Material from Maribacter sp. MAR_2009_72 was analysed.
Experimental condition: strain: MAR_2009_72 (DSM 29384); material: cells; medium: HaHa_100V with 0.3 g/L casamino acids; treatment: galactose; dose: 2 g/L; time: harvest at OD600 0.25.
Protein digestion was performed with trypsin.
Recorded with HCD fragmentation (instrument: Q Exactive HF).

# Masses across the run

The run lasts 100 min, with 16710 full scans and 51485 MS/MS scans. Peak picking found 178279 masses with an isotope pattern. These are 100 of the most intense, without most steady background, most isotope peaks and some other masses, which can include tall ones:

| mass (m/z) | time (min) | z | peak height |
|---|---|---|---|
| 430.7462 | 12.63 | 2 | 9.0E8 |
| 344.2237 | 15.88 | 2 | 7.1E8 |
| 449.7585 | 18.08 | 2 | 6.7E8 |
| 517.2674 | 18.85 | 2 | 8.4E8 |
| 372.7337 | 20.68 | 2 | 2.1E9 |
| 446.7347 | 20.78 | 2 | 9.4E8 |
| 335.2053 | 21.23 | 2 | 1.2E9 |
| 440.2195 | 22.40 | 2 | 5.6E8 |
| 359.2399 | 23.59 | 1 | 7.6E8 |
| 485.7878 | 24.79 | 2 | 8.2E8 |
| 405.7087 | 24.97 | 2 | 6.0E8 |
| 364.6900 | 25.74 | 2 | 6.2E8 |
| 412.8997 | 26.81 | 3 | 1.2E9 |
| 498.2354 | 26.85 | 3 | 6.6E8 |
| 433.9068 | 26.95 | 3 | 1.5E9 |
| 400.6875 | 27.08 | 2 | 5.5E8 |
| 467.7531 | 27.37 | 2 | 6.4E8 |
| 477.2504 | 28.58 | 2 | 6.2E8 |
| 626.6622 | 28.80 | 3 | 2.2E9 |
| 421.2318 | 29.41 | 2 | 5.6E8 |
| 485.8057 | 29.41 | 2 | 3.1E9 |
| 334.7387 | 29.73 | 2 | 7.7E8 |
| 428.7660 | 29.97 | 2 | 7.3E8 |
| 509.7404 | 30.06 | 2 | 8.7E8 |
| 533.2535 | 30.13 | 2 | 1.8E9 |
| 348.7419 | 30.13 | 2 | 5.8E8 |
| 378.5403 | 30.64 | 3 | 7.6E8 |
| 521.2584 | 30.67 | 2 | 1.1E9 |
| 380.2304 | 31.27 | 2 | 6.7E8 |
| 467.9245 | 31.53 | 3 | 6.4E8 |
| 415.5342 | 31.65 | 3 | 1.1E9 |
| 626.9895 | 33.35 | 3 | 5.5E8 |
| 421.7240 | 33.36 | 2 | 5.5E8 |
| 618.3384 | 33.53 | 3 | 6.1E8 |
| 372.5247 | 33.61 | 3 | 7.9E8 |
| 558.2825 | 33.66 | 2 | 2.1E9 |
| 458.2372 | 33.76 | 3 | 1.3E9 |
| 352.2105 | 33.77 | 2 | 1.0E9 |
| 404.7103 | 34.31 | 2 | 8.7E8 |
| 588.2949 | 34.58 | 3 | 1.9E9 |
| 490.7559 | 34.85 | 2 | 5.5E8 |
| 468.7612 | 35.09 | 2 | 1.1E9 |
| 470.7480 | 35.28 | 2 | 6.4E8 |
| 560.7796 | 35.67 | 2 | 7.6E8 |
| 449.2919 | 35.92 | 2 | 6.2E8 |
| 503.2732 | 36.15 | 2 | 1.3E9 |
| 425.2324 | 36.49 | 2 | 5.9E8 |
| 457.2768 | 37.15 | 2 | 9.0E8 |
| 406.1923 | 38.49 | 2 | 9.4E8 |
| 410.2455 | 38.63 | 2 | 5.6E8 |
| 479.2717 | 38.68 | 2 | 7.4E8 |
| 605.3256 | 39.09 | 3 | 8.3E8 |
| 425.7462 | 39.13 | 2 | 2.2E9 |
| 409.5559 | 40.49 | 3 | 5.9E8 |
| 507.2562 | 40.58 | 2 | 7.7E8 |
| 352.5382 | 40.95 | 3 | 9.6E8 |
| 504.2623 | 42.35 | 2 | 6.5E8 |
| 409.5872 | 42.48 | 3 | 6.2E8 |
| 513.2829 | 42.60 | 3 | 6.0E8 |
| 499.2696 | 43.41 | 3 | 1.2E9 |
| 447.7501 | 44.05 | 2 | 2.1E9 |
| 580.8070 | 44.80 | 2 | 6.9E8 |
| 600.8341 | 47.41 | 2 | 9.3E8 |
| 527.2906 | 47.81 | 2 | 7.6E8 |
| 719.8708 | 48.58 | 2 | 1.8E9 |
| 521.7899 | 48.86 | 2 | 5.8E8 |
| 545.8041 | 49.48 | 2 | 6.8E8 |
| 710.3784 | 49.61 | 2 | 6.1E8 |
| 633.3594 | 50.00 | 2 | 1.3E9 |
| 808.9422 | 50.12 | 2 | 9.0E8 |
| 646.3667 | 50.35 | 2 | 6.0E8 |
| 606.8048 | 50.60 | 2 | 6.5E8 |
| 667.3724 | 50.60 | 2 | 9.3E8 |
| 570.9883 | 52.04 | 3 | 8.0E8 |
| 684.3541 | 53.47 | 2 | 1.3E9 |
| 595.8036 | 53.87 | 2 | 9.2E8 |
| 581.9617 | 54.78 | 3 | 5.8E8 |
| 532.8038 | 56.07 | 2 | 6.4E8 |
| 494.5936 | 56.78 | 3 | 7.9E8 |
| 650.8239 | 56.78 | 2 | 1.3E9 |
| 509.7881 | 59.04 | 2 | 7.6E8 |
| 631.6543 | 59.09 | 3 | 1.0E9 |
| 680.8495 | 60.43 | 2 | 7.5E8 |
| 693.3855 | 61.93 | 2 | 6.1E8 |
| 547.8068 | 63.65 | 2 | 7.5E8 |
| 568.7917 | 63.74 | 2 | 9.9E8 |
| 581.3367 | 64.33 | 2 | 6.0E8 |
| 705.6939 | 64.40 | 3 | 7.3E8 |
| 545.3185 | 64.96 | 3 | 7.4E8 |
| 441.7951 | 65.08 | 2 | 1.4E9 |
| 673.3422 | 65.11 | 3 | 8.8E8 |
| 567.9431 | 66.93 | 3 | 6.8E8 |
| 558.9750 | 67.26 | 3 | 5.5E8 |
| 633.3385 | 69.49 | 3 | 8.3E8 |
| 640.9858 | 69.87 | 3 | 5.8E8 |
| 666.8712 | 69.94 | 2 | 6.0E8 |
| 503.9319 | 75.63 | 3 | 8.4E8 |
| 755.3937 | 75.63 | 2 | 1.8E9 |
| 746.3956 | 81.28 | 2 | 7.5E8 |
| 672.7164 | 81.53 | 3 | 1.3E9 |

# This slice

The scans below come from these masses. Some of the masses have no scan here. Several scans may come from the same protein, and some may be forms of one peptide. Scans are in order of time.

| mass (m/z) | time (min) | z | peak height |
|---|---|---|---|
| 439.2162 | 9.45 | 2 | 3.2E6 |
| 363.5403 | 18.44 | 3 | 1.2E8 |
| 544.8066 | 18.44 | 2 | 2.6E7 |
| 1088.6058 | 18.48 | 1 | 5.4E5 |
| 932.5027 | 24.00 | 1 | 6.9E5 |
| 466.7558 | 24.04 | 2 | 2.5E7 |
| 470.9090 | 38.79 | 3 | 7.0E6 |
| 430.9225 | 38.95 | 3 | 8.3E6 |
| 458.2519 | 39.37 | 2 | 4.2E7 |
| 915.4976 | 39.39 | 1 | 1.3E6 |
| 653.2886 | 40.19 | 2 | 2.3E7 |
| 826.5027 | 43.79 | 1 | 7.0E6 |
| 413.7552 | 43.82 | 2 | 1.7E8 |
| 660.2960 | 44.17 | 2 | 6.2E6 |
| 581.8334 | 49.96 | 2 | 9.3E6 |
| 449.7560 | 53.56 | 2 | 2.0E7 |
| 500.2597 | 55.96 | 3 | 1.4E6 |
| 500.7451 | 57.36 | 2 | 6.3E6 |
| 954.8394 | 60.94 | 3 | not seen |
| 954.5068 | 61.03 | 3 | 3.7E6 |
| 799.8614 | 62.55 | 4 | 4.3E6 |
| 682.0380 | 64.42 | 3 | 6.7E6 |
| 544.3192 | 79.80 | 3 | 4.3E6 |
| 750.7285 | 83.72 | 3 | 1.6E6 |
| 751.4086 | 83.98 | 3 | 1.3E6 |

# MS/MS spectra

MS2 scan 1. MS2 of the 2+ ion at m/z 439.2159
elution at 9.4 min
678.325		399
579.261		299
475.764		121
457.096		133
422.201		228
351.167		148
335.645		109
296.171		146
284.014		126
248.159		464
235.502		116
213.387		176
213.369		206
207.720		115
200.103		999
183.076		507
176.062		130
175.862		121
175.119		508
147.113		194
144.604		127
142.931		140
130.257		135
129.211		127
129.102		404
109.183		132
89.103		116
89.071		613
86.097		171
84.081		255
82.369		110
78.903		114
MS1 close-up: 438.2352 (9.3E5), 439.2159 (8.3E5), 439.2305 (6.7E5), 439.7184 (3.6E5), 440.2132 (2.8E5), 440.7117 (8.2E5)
Annotation: 84.081 -> immonium K-17, 129.102 -> y1-18, 147.113 -> y1, 183.076 -> b2-17, 200.103 -> b2, 248.159 -> y2, 579.261 -> y5, 678.325 -> y6
Sequence: AQVSEDTK - near certain, 99%
From: Small ribosomal subunit protein uS13 (rpsM, A0A1H4NCA7, Maribacter dokdonensis)

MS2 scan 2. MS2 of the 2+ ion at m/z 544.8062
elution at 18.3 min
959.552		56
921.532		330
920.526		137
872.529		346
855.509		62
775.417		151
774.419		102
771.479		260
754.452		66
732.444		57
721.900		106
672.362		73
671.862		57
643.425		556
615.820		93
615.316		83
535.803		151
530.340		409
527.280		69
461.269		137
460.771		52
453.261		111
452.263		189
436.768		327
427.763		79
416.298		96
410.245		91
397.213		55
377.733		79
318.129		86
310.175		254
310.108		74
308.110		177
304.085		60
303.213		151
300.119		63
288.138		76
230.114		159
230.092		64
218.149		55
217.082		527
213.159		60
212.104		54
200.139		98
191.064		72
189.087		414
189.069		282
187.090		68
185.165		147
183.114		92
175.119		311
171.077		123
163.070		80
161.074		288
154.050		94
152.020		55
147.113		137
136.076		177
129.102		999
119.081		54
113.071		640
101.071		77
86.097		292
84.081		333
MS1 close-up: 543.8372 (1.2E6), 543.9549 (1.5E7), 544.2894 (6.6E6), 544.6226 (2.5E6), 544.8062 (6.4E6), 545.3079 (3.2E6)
Annotation: 84.081 -> immonium K-17, 86.097 -> immonium L/I, 101.071 -> immonium Q, 175.119 -> y1, 189.087 -> a2, 217.082 -> b2, 300.119 -> b3-18, 303.213 -> y2, 318.129 -> b3, 377.733 -> y6-17^2+, 416.298 -> y3, 427.763 -> y7-18^2+, 436.768 -> y7^2+, 530.340 -> y4, 535.803 -> prec-18^2+, 643.425 -> y5, 754.452 -> y6-17, 771.479 -> y6, 855.509 -> y7-17, 872.529 -> y7
Sequence: SETQLNIKR - near certain, 99%
From: Small ribosomal subunit protein uS13 (rpsM, A0A1H4NCA7, Maribacter dokdonensis)

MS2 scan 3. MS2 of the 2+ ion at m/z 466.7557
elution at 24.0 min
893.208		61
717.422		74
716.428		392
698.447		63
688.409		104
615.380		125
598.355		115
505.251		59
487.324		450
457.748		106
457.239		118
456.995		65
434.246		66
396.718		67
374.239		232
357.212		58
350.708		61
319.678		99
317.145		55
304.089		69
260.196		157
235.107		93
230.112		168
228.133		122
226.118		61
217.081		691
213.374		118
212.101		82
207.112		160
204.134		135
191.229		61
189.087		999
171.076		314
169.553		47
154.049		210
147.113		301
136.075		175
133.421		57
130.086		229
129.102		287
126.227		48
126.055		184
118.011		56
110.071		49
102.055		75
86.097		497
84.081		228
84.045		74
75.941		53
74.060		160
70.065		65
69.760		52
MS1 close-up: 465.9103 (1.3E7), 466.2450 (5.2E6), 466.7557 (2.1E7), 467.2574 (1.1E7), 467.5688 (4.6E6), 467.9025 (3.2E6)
Against scan 2, the neutral mass is about 156.10 Da lighter. Recurring here: that scan's b2. Moved by the same mass: that scan's y2 to 147.113 (y1 here), y3 to 260.196 (y2 here), y4 to 374.239 (y3 here), y5 to 487.324 (y4 here), y6 to 615.380 (y5 here).
Annotation: 74.060 -> immonium T, 84.045 -> immonium E-18, 84.081 -> immonium K-17, 86.097 -> immonium L/I, 102.055 -> immonium E, 129.102 -> y1-18, 130.086 -> y1-17, 147.113 -> y1, 189.087 -> a2, 212.101 -> internal-TQ-18, 217.081 -> b2, 228.133 -> internal-LN, 230.112 -> internal-TQ, 260.196 -> y2, 357.212 -> y3-17, 374.239 -> y3, 457.239 -> internal-TQLN, 457.748 -> prec-18^2+, 487.324 -> y4, 598.355 -> y5-17, 615.380 -> y5, 716.428 -> y6
Sequence: SETQLNIK - near certain, 99%
From: Small ribosomal subunit protein uS13 (rpsM, A0A1H4NCA7, Maribacter dokdonensis)

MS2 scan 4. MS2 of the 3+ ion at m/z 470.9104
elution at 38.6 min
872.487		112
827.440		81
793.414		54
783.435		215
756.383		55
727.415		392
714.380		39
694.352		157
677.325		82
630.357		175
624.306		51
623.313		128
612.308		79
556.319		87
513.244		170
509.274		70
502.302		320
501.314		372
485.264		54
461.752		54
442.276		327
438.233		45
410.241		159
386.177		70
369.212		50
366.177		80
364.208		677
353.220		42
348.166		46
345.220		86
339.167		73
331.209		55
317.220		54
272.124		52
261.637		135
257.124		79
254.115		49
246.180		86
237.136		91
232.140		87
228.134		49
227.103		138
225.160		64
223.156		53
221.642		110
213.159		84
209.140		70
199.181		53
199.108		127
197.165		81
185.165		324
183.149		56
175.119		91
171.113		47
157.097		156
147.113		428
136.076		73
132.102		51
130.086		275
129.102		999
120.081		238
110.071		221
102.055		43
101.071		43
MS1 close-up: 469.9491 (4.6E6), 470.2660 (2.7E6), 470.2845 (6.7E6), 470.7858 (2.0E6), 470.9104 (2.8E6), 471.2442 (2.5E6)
Annotation: 101.071 -> immonium Q, 102.055 -> immonium E, 110.071 -> immonium H, 120.081 -> immonium F, 175.119 -> y1, 209.140 -> a2, 221.642 -> y4^2+, 232.140 -> y2, 237.136 -> b2, 257.124 -> b4^2+, 345.220 -> y3, 348.166 -> b3-18, 366.177 -> b3, 442.276 -> y4, 513.244 -> b4, 556.319 -> y5, 612.308 -> b5
Sequence: HVEFVDQNPIGR - near certain, 99%
From: UvrABC system protein A (SAMN05192545_1854, A0ABY0UHD3, Maribacter dokdonensis)

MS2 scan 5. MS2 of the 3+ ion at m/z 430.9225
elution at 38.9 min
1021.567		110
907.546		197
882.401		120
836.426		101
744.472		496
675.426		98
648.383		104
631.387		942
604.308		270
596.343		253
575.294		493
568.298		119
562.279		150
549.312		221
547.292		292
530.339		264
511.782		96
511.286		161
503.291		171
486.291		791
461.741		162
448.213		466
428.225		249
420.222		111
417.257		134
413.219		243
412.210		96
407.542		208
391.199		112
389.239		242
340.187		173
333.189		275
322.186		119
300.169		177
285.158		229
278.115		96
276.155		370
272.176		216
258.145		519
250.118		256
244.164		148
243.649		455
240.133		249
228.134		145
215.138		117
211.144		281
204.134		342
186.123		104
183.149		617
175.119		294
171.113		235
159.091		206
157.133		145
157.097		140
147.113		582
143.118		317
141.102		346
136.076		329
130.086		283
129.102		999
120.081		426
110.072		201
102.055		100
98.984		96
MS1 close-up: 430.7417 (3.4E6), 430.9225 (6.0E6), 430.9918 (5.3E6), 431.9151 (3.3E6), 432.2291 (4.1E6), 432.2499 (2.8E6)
Annotation: 129.102 -> a2, 130.086 -> y1-17, 136.076 -> immonium Y, 147.113 -> y1, 157.097 -> b2, 391.199 -> internal-LNY, 417.257 -> y3, 511.286 -> y8^2+, 530.339 -> y4, 547.292 -> b5, 596.343 -> y10^2+, 631.387 -> y5, 744.472 -> y6, 907.546 -> y7, 1021.567 -> y8
Sequence: VGLNYLTINRK - likely, 70% or VGLNYLTLNRK - long shot, 25%
Leucine and isoleucine cannot be told apart here.
From: UvrABC system protein A (SAMN05192545_1854, A0ABY0UHD3, Maribacter dokdonensis)

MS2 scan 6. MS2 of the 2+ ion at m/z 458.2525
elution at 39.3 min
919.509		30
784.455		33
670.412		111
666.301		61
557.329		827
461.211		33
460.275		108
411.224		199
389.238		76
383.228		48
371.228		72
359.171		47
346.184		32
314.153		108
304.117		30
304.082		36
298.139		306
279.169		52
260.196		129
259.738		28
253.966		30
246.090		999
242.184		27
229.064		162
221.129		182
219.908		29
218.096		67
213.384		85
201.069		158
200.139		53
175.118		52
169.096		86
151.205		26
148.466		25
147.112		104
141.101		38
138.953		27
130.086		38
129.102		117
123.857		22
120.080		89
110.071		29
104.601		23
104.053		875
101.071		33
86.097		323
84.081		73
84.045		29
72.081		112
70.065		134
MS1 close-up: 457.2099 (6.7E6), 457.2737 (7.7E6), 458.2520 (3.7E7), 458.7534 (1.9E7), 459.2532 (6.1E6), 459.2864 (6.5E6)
Annotation: 70.065 -> immonium P, 84.045 -> immonium E-18, 84.081 -> immonium K-17, 86.097 -> immonium L/I, 104.053 -> immonium M, 129.102 -> y1-18, 130.086 -> y1-17, 141.101 -> internal-PA-28, 147.112 -> y1, 169.096 -> internal-PA, 218.096 -> a2, 229.064 -> b2-17, 242.184 -> y2-18, 246.090 -> b2, 260.196 -> y2, 279.169 -> y5^2+, 298.139 -> internal-PAE, 359.171 -> b3, 371.228 -> y3-18, 389.238 -> y3, 411.224 -> internal-IPAE, 460.275 -> y4, 557.329 -> y5, 670.412 -> y6, 784.455 -> y7
Sequence: MNIPAELK - near certain, 99%
From: Glycine cleavage system H protein (gcvH, A0A1H4MW45, Maribacter dokdonensis)

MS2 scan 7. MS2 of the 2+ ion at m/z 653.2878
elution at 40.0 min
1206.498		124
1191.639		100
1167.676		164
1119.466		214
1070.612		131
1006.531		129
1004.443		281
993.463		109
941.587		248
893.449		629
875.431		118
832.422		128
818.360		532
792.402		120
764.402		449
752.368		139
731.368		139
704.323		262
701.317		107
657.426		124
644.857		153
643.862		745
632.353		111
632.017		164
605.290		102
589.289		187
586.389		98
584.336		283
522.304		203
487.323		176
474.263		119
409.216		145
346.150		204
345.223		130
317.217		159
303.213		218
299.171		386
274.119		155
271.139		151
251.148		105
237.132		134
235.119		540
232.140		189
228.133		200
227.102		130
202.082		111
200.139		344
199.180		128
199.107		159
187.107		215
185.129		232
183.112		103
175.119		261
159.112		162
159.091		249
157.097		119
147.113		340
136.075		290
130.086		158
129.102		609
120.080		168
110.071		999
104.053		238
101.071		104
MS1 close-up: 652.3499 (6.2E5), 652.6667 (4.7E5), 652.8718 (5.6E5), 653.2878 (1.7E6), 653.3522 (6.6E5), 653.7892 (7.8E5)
Annotation: 159.091 -> immonium W, 159.112 -> a2, 175.119 -> y1, 187.107 -> b2, 232.140 -> y2, 345.223 -> y3, 474.263 -> y4, 589.289 -> y5, 704.323 -> y6, 818.360 -> y7, 1004.443 -> y8, 1119.466 -> y9, 1206.498 -> y10
Sequence: VSDWNDDEIGR - near certain, 99%
From: Small ribosomal subunit protein uS13 (rpsM, A0A1H4NCA7, Maribacter dokdonensis)
Probably co-isolated: HPEGNIAVGLGLK (2+, m/z 652.87): 147.113 -> y1, 235.119 -> b2, 317.217 -> y3, 487.323 -> y5, 586.389 -> y6, 657.426 -> y7, 875.431 -> b9, 1070.612 -> y11, 1167.676 -> y12

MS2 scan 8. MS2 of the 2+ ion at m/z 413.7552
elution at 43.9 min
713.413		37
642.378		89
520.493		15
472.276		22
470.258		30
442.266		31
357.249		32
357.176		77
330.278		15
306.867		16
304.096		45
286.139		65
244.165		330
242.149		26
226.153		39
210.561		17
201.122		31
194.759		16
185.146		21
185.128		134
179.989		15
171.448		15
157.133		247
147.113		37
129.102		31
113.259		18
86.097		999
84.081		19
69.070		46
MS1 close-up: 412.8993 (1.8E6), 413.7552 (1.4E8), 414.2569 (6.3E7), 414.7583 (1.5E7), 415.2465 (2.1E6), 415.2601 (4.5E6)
Annotation: 84.081 -> immonium K-17, 86.097 -> immonium L/I, 129.102 -> y1-18, 147.113 -> y1, 157.133 -> a2, 185.128 -> b2, 226.153 -> y2-18, 242.149 -> b3, 244.165 -> y2, 286.139 -> internal-GID, 357.176 -> internal-AGID, 357.249 -> y3, 442.266 -> a5, 470.258 -> b5, 472.276 -> y4, 642.378 -> y6, 713.413 -> y7
Sequence: IAGIDIPK - near certain, 99%
From: Small ribosomal subunit protein uS13 (rpsM, A0A1H4NCA7, Maribacter dokdonensis)

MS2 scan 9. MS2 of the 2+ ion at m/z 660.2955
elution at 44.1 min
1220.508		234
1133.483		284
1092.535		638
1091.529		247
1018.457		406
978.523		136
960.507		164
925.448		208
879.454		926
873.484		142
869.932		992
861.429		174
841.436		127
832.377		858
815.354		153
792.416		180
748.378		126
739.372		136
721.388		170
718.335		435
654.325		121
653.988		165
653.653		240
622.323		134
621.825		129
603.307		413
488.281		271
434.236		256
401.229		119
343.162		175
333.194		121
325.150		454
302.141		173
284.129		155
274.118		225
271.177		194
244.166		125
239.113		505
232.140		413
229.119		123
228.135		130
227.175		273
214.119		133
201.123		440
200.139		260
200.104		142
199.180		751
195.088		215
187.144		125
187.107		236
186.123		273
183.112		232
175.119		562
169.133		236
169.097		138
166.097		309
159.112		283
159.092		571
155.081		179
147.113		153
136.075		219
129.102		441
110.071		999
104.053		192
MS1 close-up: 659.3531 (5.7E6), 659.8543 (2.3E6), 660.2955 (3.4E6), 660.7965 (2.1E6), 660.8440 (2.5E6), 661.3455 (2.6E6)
Annotation: 159.092 -> immonium W, 159.112 -> a2, 169.097 -> b2-18, 175.119 -> y1, 187.107 -> b2, 232.140 -> y2, 1133.483 -> y9, 1220.508 -> y10
Sequence: VSEWNDDEIGR - toss-up, 50%
From: a variant or close relative of Small ribosomal subunit protein uS13 (rpsM, A0A1H4NCA7, Maribacter dokdonensis), if the peptide is right

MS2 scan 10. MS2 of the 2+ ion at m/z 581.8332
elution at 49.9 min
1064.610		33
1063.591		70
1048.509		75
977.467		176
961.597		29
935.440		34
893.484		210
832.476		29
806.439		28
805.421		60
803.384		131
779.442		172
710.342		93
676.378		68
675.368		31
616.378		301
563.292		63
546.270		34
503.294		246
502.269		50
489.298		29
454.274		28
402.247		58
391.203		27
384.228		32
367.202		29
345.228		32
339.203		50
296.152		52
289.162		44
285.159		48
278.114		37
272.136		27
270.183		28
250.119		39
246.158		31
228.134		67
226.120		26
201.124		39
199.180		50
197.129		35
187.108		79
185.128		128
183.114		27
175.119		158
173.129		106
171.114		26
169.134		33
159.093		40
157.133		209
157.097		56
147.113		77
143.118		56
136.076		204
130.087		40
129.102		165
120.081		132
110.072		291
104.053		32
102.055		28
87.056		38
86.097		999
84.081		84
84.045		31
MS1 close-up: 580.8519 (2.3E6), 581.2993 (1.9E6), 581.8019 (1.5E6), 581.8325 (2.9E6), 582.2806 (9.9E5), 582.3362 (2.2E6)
Annotation: 86.097 -> immonium L/I, 87.056 -> immonium N, 129.102 -> a2, 136.076 -> immonium Y, 143.118 -> internal-GL-28, 157.097 -> b2, 171.114 -> internal-GL, 175.119 -> y1, 228.134 -> internal-LN, 250.119 -> internal-NY-28, 270.183 -> b3, 272.136 -> y2-17, 278.114 -> internal-NY, 285.159 -> internal-GLN, 289.162 -> y2, 367.202 -> b4-17, 384.228 -> b4, 402.247 -> y3, 503.294 -> y4, 616.378 -> y5, 779.442 -> y6, 893.484 -> y7, 1063.591 -> y9
Sequence: VGLNYLTINR - likely, 70% or VGLNYLTLNR - long shot, 25%
Leucine and isoleucine cannot be told apart here.
From: UvrABC system protein A (SAMN05192545_1854, A0ABY0UHD3, Maribacter dokdonensis)

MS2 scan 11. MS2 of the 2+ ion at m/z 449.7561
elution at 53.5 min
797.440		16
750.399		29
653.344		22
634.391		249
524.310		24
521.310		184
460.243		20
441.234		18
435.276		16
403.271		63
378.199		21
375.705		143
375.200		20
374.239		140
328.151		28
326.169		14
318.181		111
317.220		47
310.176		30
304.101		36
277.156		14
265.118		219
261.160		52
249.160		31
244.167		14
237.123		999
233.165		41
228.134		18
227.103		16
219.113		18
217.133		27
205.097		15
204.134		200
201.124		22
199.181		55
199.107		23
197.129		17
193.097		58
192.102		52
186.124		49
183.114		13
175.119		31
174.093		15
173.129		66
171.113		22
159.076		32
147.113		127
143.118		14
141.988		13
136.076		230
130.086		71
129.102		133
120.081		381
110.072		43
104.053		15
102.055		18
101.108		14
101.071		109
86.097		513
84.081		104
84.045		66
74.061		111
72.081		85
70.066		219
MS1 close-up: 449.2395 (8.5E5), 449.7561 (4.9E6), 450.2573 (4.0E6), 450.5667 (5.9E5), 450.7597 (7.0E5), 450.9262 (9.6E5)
Annotation: 74.061 -> a1, 84.081 -> immonium K-17, 86.097 -> immonium L/I, 101.108 -> immonium K, 120.081 -> immonium F, 129.102 -> y1-18, 130.086 -> y1-17, 136.076 -> immonium Y, 143.118 -> internal-GI-28, 147.113 -> y1, 171.113 -> internal-GI, 186.124 -> y2-18, 204.134 -> y2, 205.097 -> internal-FG, 228.134 -> internal-GIG, 237.123 -> a2, 249.160 -> internal-YI-28, 261.160 -> y5^2+, 265.118 -> b2, 277.156 -> internal-YI, 317.220 -> y3, 318.181 -> internal-IFG, 374.239 -> y4, 375.200 -> internal-FGIG, 378.199 -> b3, 521.310 -> y5, 634.391 -> y6
Sequence: TYIFGIGK - near certain, 99%
From: a variant or close relative of Small ribosomal subunit protein uS13 (rpsM, A0A1H4NCA7, Maribacter dokdonensis)

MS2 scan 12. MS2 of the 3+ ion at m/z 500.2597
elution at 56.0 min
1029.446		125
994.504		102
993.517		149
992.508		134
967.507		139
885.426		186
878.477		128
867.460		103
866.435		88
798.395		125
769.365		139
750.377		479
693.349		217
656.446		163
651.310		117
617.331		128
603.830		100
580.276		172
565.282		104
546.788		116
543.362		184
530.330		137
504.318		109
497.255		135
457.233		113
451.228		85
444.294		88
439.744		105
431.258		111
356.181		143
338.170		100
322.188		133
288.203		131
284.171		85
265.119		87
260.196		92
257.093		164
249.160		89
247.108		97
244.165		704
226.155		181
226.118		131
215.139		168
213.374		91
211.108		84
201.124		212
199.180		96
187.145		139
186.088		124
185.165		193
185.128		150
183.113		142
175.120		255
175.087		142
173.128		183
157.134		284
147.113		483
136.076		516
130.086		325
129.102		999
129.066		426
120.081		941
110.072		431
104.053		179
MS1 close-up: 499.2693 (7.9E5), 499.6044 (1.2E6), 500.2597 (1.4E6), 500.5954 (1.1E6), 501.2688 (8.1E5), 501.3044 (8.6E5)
Annotation: 104.053 -> immonium M, 110.072 -> immonium H, 120.081 -> immonium F, 129.102 -> y1-18, 130.086 -> y1-17, 147.113 -> y1, 157.134 -> a2, 185.128 -> b2, 226.155 -> y2-18, 244.165 -> y2, 565.282 -> y9^2+, 617.331 -> y5, 693.349 -> y12^2+, 769.365 -> b7, 992.508 -> y8, 993.517 -> y8 iso1
Sequence: IANAHDFIMELPK - very likely, 90%

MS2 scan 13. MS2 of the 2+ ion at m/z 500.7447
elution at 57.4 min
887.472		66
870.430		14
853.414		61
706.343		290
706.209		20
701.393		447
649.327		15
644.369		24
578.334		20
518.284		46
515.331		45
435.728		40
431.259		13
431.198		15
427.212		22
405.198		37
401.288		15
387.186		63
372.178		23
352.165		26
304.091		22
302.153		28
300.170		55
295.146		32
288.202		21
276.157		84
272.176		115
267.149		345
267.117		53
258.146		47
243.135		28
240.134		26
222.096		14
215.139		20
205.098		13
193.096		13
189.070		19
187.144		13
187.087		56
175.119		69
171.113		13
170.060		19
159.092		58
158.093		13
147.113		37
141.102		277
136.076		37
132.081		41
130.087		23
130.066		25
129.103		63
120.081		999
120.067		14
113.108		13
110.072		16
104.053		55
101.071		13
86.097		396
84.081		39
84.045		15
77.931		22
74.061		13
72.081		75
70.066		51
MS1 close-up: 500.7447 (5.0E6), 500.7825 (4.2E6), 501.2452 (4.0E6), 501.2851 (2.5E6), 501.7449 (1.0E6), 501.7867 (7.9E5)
Annotation: 84.045 -> immonium E-18, 84.081 -> immonium K-17, 86.097 -> immonium L/I, 104.053 -> immonium M, 120.081 -> immonium F, 129.103 -> y1-18, 130.087 -> y1-17, 147.113 -> y1, 189.070 -> internal-GM, 205.098 -> internal-FG, 215.139 -> internal-LE-28, 243.135 -> internal-LE, 258.146 -> y2-18, 267.149 -> a2, 276.157 -> y2, 295.146 -> b2, 302.153 -> internal-GML, 352.165 -> b3, 372.178 -> internal-LEE, 387.186 -> y3-18, 405.198 -> y3, 427.212 -> y7^2+, 431.198 -> internal-GMLE, 518.284 -> y4, 649.327 -> y5, 706.343 -> y6, 853.414 -> y7
Sequence: FFGMLEEK - near certain, 99%
From: UvrABC system protein A (SAMN05192545_1854, A0ABY0UHD3, Maribacter dokdonensis)
Probably co-isolated: LWGENLLR (2+, m/z 500.78): 175.119 -> y1, 288.202 -> y2, 300.170 -> b2, 401.288 -> y3, 515.331 -> y4, 644.369 -> y5, 701.393 -> y6, 887.472 -> y7

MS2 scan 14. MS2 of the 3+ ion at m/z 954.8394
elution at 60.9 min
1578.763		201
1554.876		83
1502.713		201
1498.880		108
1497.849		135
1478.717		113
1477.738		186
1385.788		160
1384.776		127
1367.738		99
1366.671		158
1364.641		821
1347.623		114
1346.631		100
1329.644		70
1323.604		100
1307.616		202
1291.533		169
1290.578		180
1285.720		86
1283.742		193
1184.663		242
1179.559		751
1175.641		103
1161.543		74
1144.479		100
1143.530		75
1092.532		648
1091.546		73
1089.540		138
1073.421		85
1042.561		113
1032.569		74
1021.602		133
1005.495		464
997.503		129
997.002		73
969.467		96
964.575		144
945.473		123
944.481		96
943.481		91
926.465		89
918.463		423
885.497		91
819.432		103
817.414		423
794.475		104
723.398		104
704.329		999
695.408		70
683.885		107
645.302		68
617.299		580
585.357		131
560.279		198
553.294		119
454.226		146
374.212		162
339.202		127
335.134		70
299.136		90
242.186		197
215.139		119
Annotation: 215.139 -> internal-TL, 242.186 -> b2, 339.202 -> b6-18^2+, 374.212 -> y3, 454.226 -> internal-PLQD, 553.294 -> internal-PLQDV, 560.279 -> y5, 617.299 -> y6, 645.302 -> y13-18^2+, 683.885 -> b13-18^2+, 695.408 -> b6, 704.329 -> y7, 794.475 -> b7, 817.414 -> y8, 885.497 -> b17^2+, 918.463 -> y9, 964.575 -> b9, 997.002 -> y20-18^2+, 997.503 -> y20-17^2+, 1005.495 -> y10, 1021.602 -> b10, 1092.532 -> y11, 1161.543 -> y12-18, 1179.559 -> y12, 1184.663 -> b11, 1283.742 -> b12, 1290.578 -> y13-17, 1307.616 -> y13, 1346.631 -> y14-18, 1347.623 -> y14-17, 1364.641 -> y14, 1367.738 -> b13-17, 1384.776 -> b13, 1385.788 -> b13 iso1, 1477.738 -> y15, 1497.849 -> b14, 1554.876 -> b15, 1578.763 -> y16
Sequence: LKPLQDVGLGYVTLGQSSSTLSGGEAQR with an M+1 precursor - near certain, 99%
From: UvrABC system protein A (SAMN05192545_1854, A0ABY0UHD3, Maribacter dokdonensis)

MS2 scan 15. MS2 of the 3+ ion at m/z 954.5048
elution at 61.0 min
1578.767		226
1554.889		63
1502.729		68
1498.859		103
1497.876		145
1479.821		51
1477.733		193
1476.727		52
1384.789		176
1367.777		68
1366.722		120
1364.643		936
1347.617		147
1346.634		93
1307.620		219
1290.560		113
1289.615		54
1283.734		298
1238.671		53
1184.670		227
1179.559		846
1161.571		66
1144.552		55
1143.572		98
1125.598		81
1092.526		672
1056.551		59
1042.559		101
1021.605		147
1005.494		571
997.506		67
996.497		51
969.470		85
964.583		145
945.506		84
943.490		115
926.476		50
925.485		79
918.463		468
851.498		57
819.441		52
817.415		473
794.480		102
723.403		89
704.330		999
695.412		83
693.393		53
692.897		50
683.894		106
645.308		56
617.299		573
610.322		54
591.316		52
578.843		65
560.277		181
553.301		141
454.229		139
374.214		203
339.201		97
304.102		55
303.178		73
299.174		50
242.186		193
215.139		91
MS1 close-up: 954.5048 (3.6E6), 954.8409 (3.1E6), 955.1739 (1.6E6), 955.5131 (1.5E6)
Annotation: 215.139 -> internal-TL, 242.186 -> b2, 299.174 -> internal-LGQ, 303.178 -> y2, 339.201 -> b6-18^2+, 374.214 -> y3, 454.229 -> internal-PLQD, 553.301 -> internal-PLQDV, 560.277 -> y5, 610.322 -> internal-PLQDVG, 617.299 -> y6, 645.308 -> y13-18^2+, 683.894 -> b13-18^2+, 692.897 -> b13^2+, 693.393 -> b13^2+ iso1, 695.412 -> b6, 704.330 -> y7, 794.480 -> b7, 817.415 -> y8, 851.498 -> b8, 918.463 -> y9, 964.583 -> b9, 997.506 -> y20-17^2+, 1005.494 -> y10, 1021.605 -> b10, 1092.526 -> y11, 1179.559 -> y12, 1184.670 -> b11, 1283.734 -> b12, 1289.615 -> y13-18, 1307.620 -> y13, 1346.634 -> y14-18, 1347.617 -> y14-17, 1364.643 -> y14, 1384.789 -> b13, 1477.733 -> y15, 1497.876 -> b14, 1554.889 -> b15, 1578.767 -> y16
Sequence: LKPLQDVGLGYVTLGQSSSTLSGGEAQR - near certain, 99%
From: UvrABC system protein A (SAMN05192545_1854, A0ABY0UHD3, Maribacter dokdonensis)

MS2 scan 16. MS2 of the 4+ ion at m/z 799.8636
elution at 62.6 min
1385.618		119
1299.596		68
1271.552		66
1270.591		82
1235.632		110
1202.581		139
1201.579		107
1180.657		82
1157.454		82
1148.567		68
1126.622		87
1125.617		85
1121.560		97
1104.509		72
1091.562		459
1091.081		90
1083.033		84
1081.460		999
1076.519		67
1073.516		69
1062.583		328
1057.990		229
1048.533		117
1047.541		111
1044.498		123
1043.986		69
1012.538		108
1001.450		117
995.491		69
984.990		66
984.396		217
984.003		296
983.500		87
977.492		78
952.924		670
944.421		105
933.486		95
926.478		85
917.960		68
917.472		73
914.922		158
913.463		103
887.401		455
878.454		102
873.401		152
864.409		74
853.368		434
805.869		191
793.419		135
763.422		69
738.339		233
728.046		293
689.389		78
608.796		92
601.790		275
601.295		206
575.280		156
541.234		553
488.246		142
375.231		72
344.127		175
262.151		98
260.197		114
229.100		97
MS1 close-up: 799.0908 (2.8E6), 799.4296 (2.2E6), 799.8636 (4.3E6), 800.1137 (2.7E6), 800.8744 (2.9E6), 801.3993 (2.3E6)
Annotation: 229.100 -> internal-MP, 262.151 -> y2, 344.127 -> internal-PMD, 488.246 -> y4, 541.234 -> y9^2+, 575.280 -> y5, 738.339 -> y6, 805.869 -> b14^2+, 853.368 -> y7, 887.401 -> b15^2+, 952.924 -> b16^2+, 1001.450 -> b17^2+, 1057.990 -> b18^2+, 1081.460 -> y9
Sequence: KYGTFDWNREQAGGYMPIPMDYSPESR with an M+1 precursor - very likely, 90%

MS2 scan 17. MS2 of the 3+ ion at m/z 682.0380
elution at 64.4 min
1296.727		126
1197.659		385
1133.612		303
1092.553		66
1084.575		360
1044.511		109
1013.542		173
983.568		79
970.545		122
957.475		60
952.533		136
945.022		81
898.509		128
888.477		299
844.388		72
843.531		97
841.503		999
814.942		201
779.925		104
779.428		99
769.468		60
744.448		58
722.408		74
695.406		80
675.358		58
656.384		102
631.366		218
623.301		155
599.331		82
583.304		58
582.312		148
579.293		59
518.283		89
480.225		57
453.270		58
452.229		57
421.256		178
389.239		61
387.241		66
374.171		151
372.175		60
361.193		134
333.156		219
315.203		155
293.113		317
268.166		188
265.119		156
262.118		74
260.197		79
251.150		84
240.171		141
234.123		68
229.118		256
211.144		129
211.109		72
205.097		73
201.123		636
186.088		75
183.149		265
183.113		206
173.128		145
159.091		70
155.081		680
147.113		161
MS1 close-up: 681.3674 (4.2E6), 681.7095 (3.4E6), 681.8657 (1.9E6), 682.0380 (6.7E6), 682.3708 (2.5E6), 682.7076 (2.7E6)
Annotation: 147.113 -> y1, 155.081 -> b2, 183.149 -> internal-PI-28, 186.088 -> internal-AN, 201.123 -> y2-17, 211.144 -> internal-PI, 234.123 -> internal-NF-28, 240.171 -> a3, 262.118 -> internal-NF, 268.166 -> b3, 315.203 -> y3, 333.156 -> internal-FAN, 480.225 -> internal-FANF, 599.331 -> y11^2+, 656.384 -> y6, 722.408 -> y13^2+, 769.468 -> y7, 779.428 -> y14^2+, 779.925 -> y14^2+ iso1, 814.942 -> y15^2+, 888.477 -> y16^2+, 898.509 -> y8, 945.022 -> y17^2+, 1013.542 -> y9, 1084.575 -> y10, 1197.659 -> y11, 1296.727 -> y12
Sequence: GPIFANFVLADEINRAPAK with an M+1 precursor - very likely, 90%
Probably co-isolated: EVYEPILEELK (2+, m/z 681.36): 229.118 -> b2, 260.197 -> y2, 389.239 -> y3, 518.283 -> y4, 631.366 -> y5, 744.448 -> y6, 841.503 -> y7, 970.545 -> y8, 1133.612 -> y9

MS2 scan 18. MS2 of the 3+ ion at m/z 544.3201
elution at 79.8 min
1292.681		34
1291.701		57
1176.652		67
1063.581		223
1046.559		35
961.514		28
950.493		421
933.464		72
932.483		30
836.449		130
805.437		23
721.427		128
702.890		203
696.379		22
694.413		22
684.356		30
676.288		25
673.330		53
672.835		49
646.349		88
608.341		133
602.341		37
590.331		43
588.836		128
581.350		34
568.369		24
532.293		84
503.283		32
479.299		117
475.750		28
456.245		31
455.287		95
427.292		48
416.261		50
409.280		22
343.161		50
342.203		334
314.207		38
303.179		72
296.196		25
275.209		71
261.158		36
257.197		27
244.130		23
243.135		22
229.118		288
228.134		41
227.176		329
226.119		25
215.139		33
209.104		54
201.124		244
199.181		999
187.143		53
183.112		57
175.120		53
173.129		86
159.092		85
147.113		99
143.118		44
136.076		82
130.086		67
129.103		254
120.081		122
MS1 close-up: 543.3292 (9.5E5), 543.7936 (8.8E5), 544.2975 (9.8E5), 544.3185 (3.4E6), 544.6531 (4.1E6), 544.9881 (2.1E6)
Annotation: 120.081 -> immonium F, 129.103 -> y1-18, 130.086 -> y1-17, 147.113 -> y1, 199.181 -> a2, 227.176 -> b2, 244.130 -> y2-18, 455.287 -> b4, 456.245 -> internal-VEIN, 532.293 -> y9^2+, 568.369 -> b5, 588.836 -> y10^2+, 702.890 -> y12^2+, 1046.559 -> y9-17, 1063.581 -> y9, 1176.652 -> y10
Sequence: LLVEINTRLGFLDK - toss-up, 55%
From: UvrABC system protein A (SAMN05192545_1854, A0ABY0UHD3, Maribacter dokdonensis), if the peptide is right

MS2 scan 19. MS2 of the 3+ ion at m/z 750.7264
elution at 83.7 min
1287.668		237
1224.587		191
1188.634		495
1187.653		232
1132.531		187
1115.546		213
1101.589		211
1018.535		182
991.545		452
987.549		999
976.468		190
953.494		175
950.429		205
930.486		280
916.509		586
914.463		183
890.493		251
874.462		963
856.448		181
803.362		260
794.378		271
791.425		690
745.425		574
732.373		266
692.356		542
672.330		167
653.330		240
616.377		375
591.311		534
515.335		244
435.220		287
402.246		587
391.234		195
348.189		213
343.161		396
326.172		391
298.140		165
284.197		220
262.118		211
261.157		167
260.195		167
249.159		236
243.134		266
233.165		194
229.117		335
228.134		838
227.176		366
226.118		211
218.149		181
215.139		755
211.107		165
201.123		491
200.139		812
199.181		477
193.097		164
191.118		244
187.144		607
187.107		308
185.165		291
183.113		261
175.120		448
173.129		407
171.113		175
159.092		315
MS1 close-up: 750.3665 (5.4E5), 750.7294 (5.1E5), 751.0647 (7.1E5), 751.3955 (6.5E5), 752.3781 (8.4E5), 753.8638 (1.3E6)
Annotation: 187.107 -> y2-17, 200.139 -> a2, 211.107 -> b2-17, 228.134 -> b2, 326.172 -> internal-PLD, 343.161 -> b3, 348.189 -> y4, 435.220 -> y5, 591.311 -> y7, 672.330 -> b6-18, 692.356 -> y8, 791.425 -> y9, 890.493 -> y10, 991.545 -> y11
Sequence: NIDVTFPLDMLTVVTGVSGSGK - very likely, 85%
Probably co-isolated: VQNEQGFFLSILEETLGGLR (3+, m/z 750.73): 175.120 -> y1, 402.246 -> y4, 616.377 -> y6, 745.425 -> y7, 874.462 -> y8, 987.549 -> y9

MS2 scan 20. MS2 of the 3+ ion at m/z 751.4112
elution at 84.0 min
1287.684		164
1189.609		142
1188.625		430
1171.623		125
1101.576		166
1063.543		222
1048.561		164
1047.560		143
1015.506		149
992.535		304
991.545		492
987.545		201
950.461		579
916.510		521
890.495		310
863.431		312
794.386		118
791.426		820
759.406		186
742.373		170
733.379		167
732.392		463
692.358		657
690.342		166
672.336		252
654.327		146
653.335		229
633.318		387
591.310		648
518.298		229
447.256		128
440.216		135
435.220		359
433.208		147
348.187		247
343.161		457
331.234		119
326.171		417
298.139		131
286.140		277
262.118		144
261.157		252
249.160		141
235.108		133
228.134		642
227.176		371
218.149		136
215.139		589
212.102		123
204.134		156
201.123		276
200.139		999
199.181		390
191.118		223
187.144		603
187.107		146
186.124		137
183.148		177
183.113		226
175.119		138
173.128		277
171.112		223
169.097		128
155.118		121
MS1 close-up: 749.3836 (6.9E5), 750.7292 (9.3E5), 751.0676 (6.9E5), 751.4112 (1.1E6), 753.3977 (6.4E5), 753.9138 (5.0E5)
Annotation: 186.124 -> y2-18, 187.107 -> y2-17, 200.139 -> a2, 204.134 -> y2, 228.134 -> b2, 326.171 -> internal-PLD, 343.161 -> b3, 348.187 -> y4, 435.220 -> y5, 591.310 -> y7, 672.336 -> b6-18, 690.342 -> b6, 692.358 -> y8, 732.392 -> y15^2+, 791.426 -> y9, 890.495 -> y10, 991.545 -> y11, 1015.506 -> b9
Sequence: NIN[Deamidated]VTFPLDMLTVVTGVSGSGK with an M+2 precursor - very likely, 85%
From: UvrABC system protein A (SAMN05192545_1854, A0ABY0UHD3, Maribacter dokdonensis)

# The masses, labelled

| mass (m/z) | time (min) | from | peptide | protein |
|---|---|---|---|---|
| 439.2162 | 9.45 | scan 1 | AQVSEDTK | rpsM |
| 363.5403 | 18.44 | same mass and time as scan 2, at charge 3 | SETQLNIKR | rpsM |
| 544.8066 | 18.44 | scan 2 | SETQLNIKR | rpsM |
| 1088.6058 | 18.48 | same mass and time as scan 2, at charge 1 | SETQLNIKR | rpsM |
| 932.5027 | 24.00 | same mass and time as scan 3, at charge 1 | SETQLNIK | rpsM |
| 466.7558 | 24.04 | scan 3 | SETQLNIK | rpsM |
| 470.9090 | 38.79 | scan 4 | HVEFVDQNPIGR | UvrABC system protein A (A0ABY0UHD3) |
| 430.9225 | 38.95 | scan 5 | VGLNYLTINRK (I or L uncertain) | UvrABC system protein A (A0ABY0UHD3) |
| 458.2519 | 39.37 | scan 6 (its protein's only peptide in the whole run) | MNIPAELK | gcvH (rests on one peptide) |
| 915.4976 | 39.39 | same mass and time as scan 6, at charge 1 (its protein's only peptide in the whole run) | MNIPAELK | gcvH (rests on one peptide) |
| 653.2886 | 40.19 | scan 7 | VSDWNDDEIGR | rpsM |
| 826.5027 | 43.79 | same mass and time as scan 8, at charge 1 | IAGIDIPK | rpsM |
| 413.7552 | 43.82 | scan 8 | IAGIDIPK | rpsM |
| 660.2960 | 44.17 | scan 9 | VSEWNDDEIGR (uncertain) | a variant or close relative of rpsM, if the peptide is right |
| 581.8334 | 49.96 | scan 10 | VGLNYLTINR (I or L uncertain) | UvrABC system protein A (A0ABY0UHD3) |
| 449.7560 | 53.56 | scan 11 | TYIFGIGK | a variant or close relative of rpsM |
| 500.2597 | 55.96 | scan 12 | IANAHDFIMELPK | - |
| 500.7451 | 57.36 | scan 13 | FFGMLEEK | UvrABC system protein A (A0ABY0UHD3) |
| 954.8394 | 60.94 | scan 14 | LKPLQDVGLGYVTLGQSSSTLSGGEAQR with an M+1 precursor | UvrABC system protein A (A0ABY0UHD3) |
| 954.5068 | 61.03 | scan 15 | LKPLQDVGLGYVTLGQSSSTLSGGEAQR | UvrABC system protein A (A0ABY0UHD3) |
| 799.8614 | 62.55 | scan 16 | KYGTFDWNREQAGGYMPIPMDYSPESR with an M+1 precursor | - |
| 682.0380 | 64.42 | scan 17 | GPIFANFVLADEINRAPAK with an M+1 precursor | - |
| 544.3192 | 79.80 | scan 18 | LLVEINTRLGFLDK (uncertain) | UvrABC system protein A (A0ABY0UHD3), if the peptide is right |
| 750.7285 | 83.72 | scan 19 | NIDVTFPLDMLTVVTGVSGSGK | - |
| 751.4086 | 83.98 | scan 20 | NIN[Deamidated]VTFPLDMLTVVTGVSGSGK with an M+2 precursor | UvrABC system protein A (A0ABY0UHD3) |

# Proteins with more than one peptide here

- Scans 1, 2, 3, 7, 8 and 11: 6 peptides of Small ribosomal subunit protein uS13 (rpsM, A0A1H4NCA7, Maribacter dokdonensis) or of its close relatives. Scan 9 may belong here too.
- Scans 4, 5, 10, 13, 14, 15 and 20: 6 peptides of UvrABC system protein A (SAMN05192545_1854, A0ABY0UHD3, Maribacter dokdonensis). These scans cover residues 365-372, 458-468, 607-628, 666-677 and 794-821 of its 926 residues. Scan 18 may belong here too.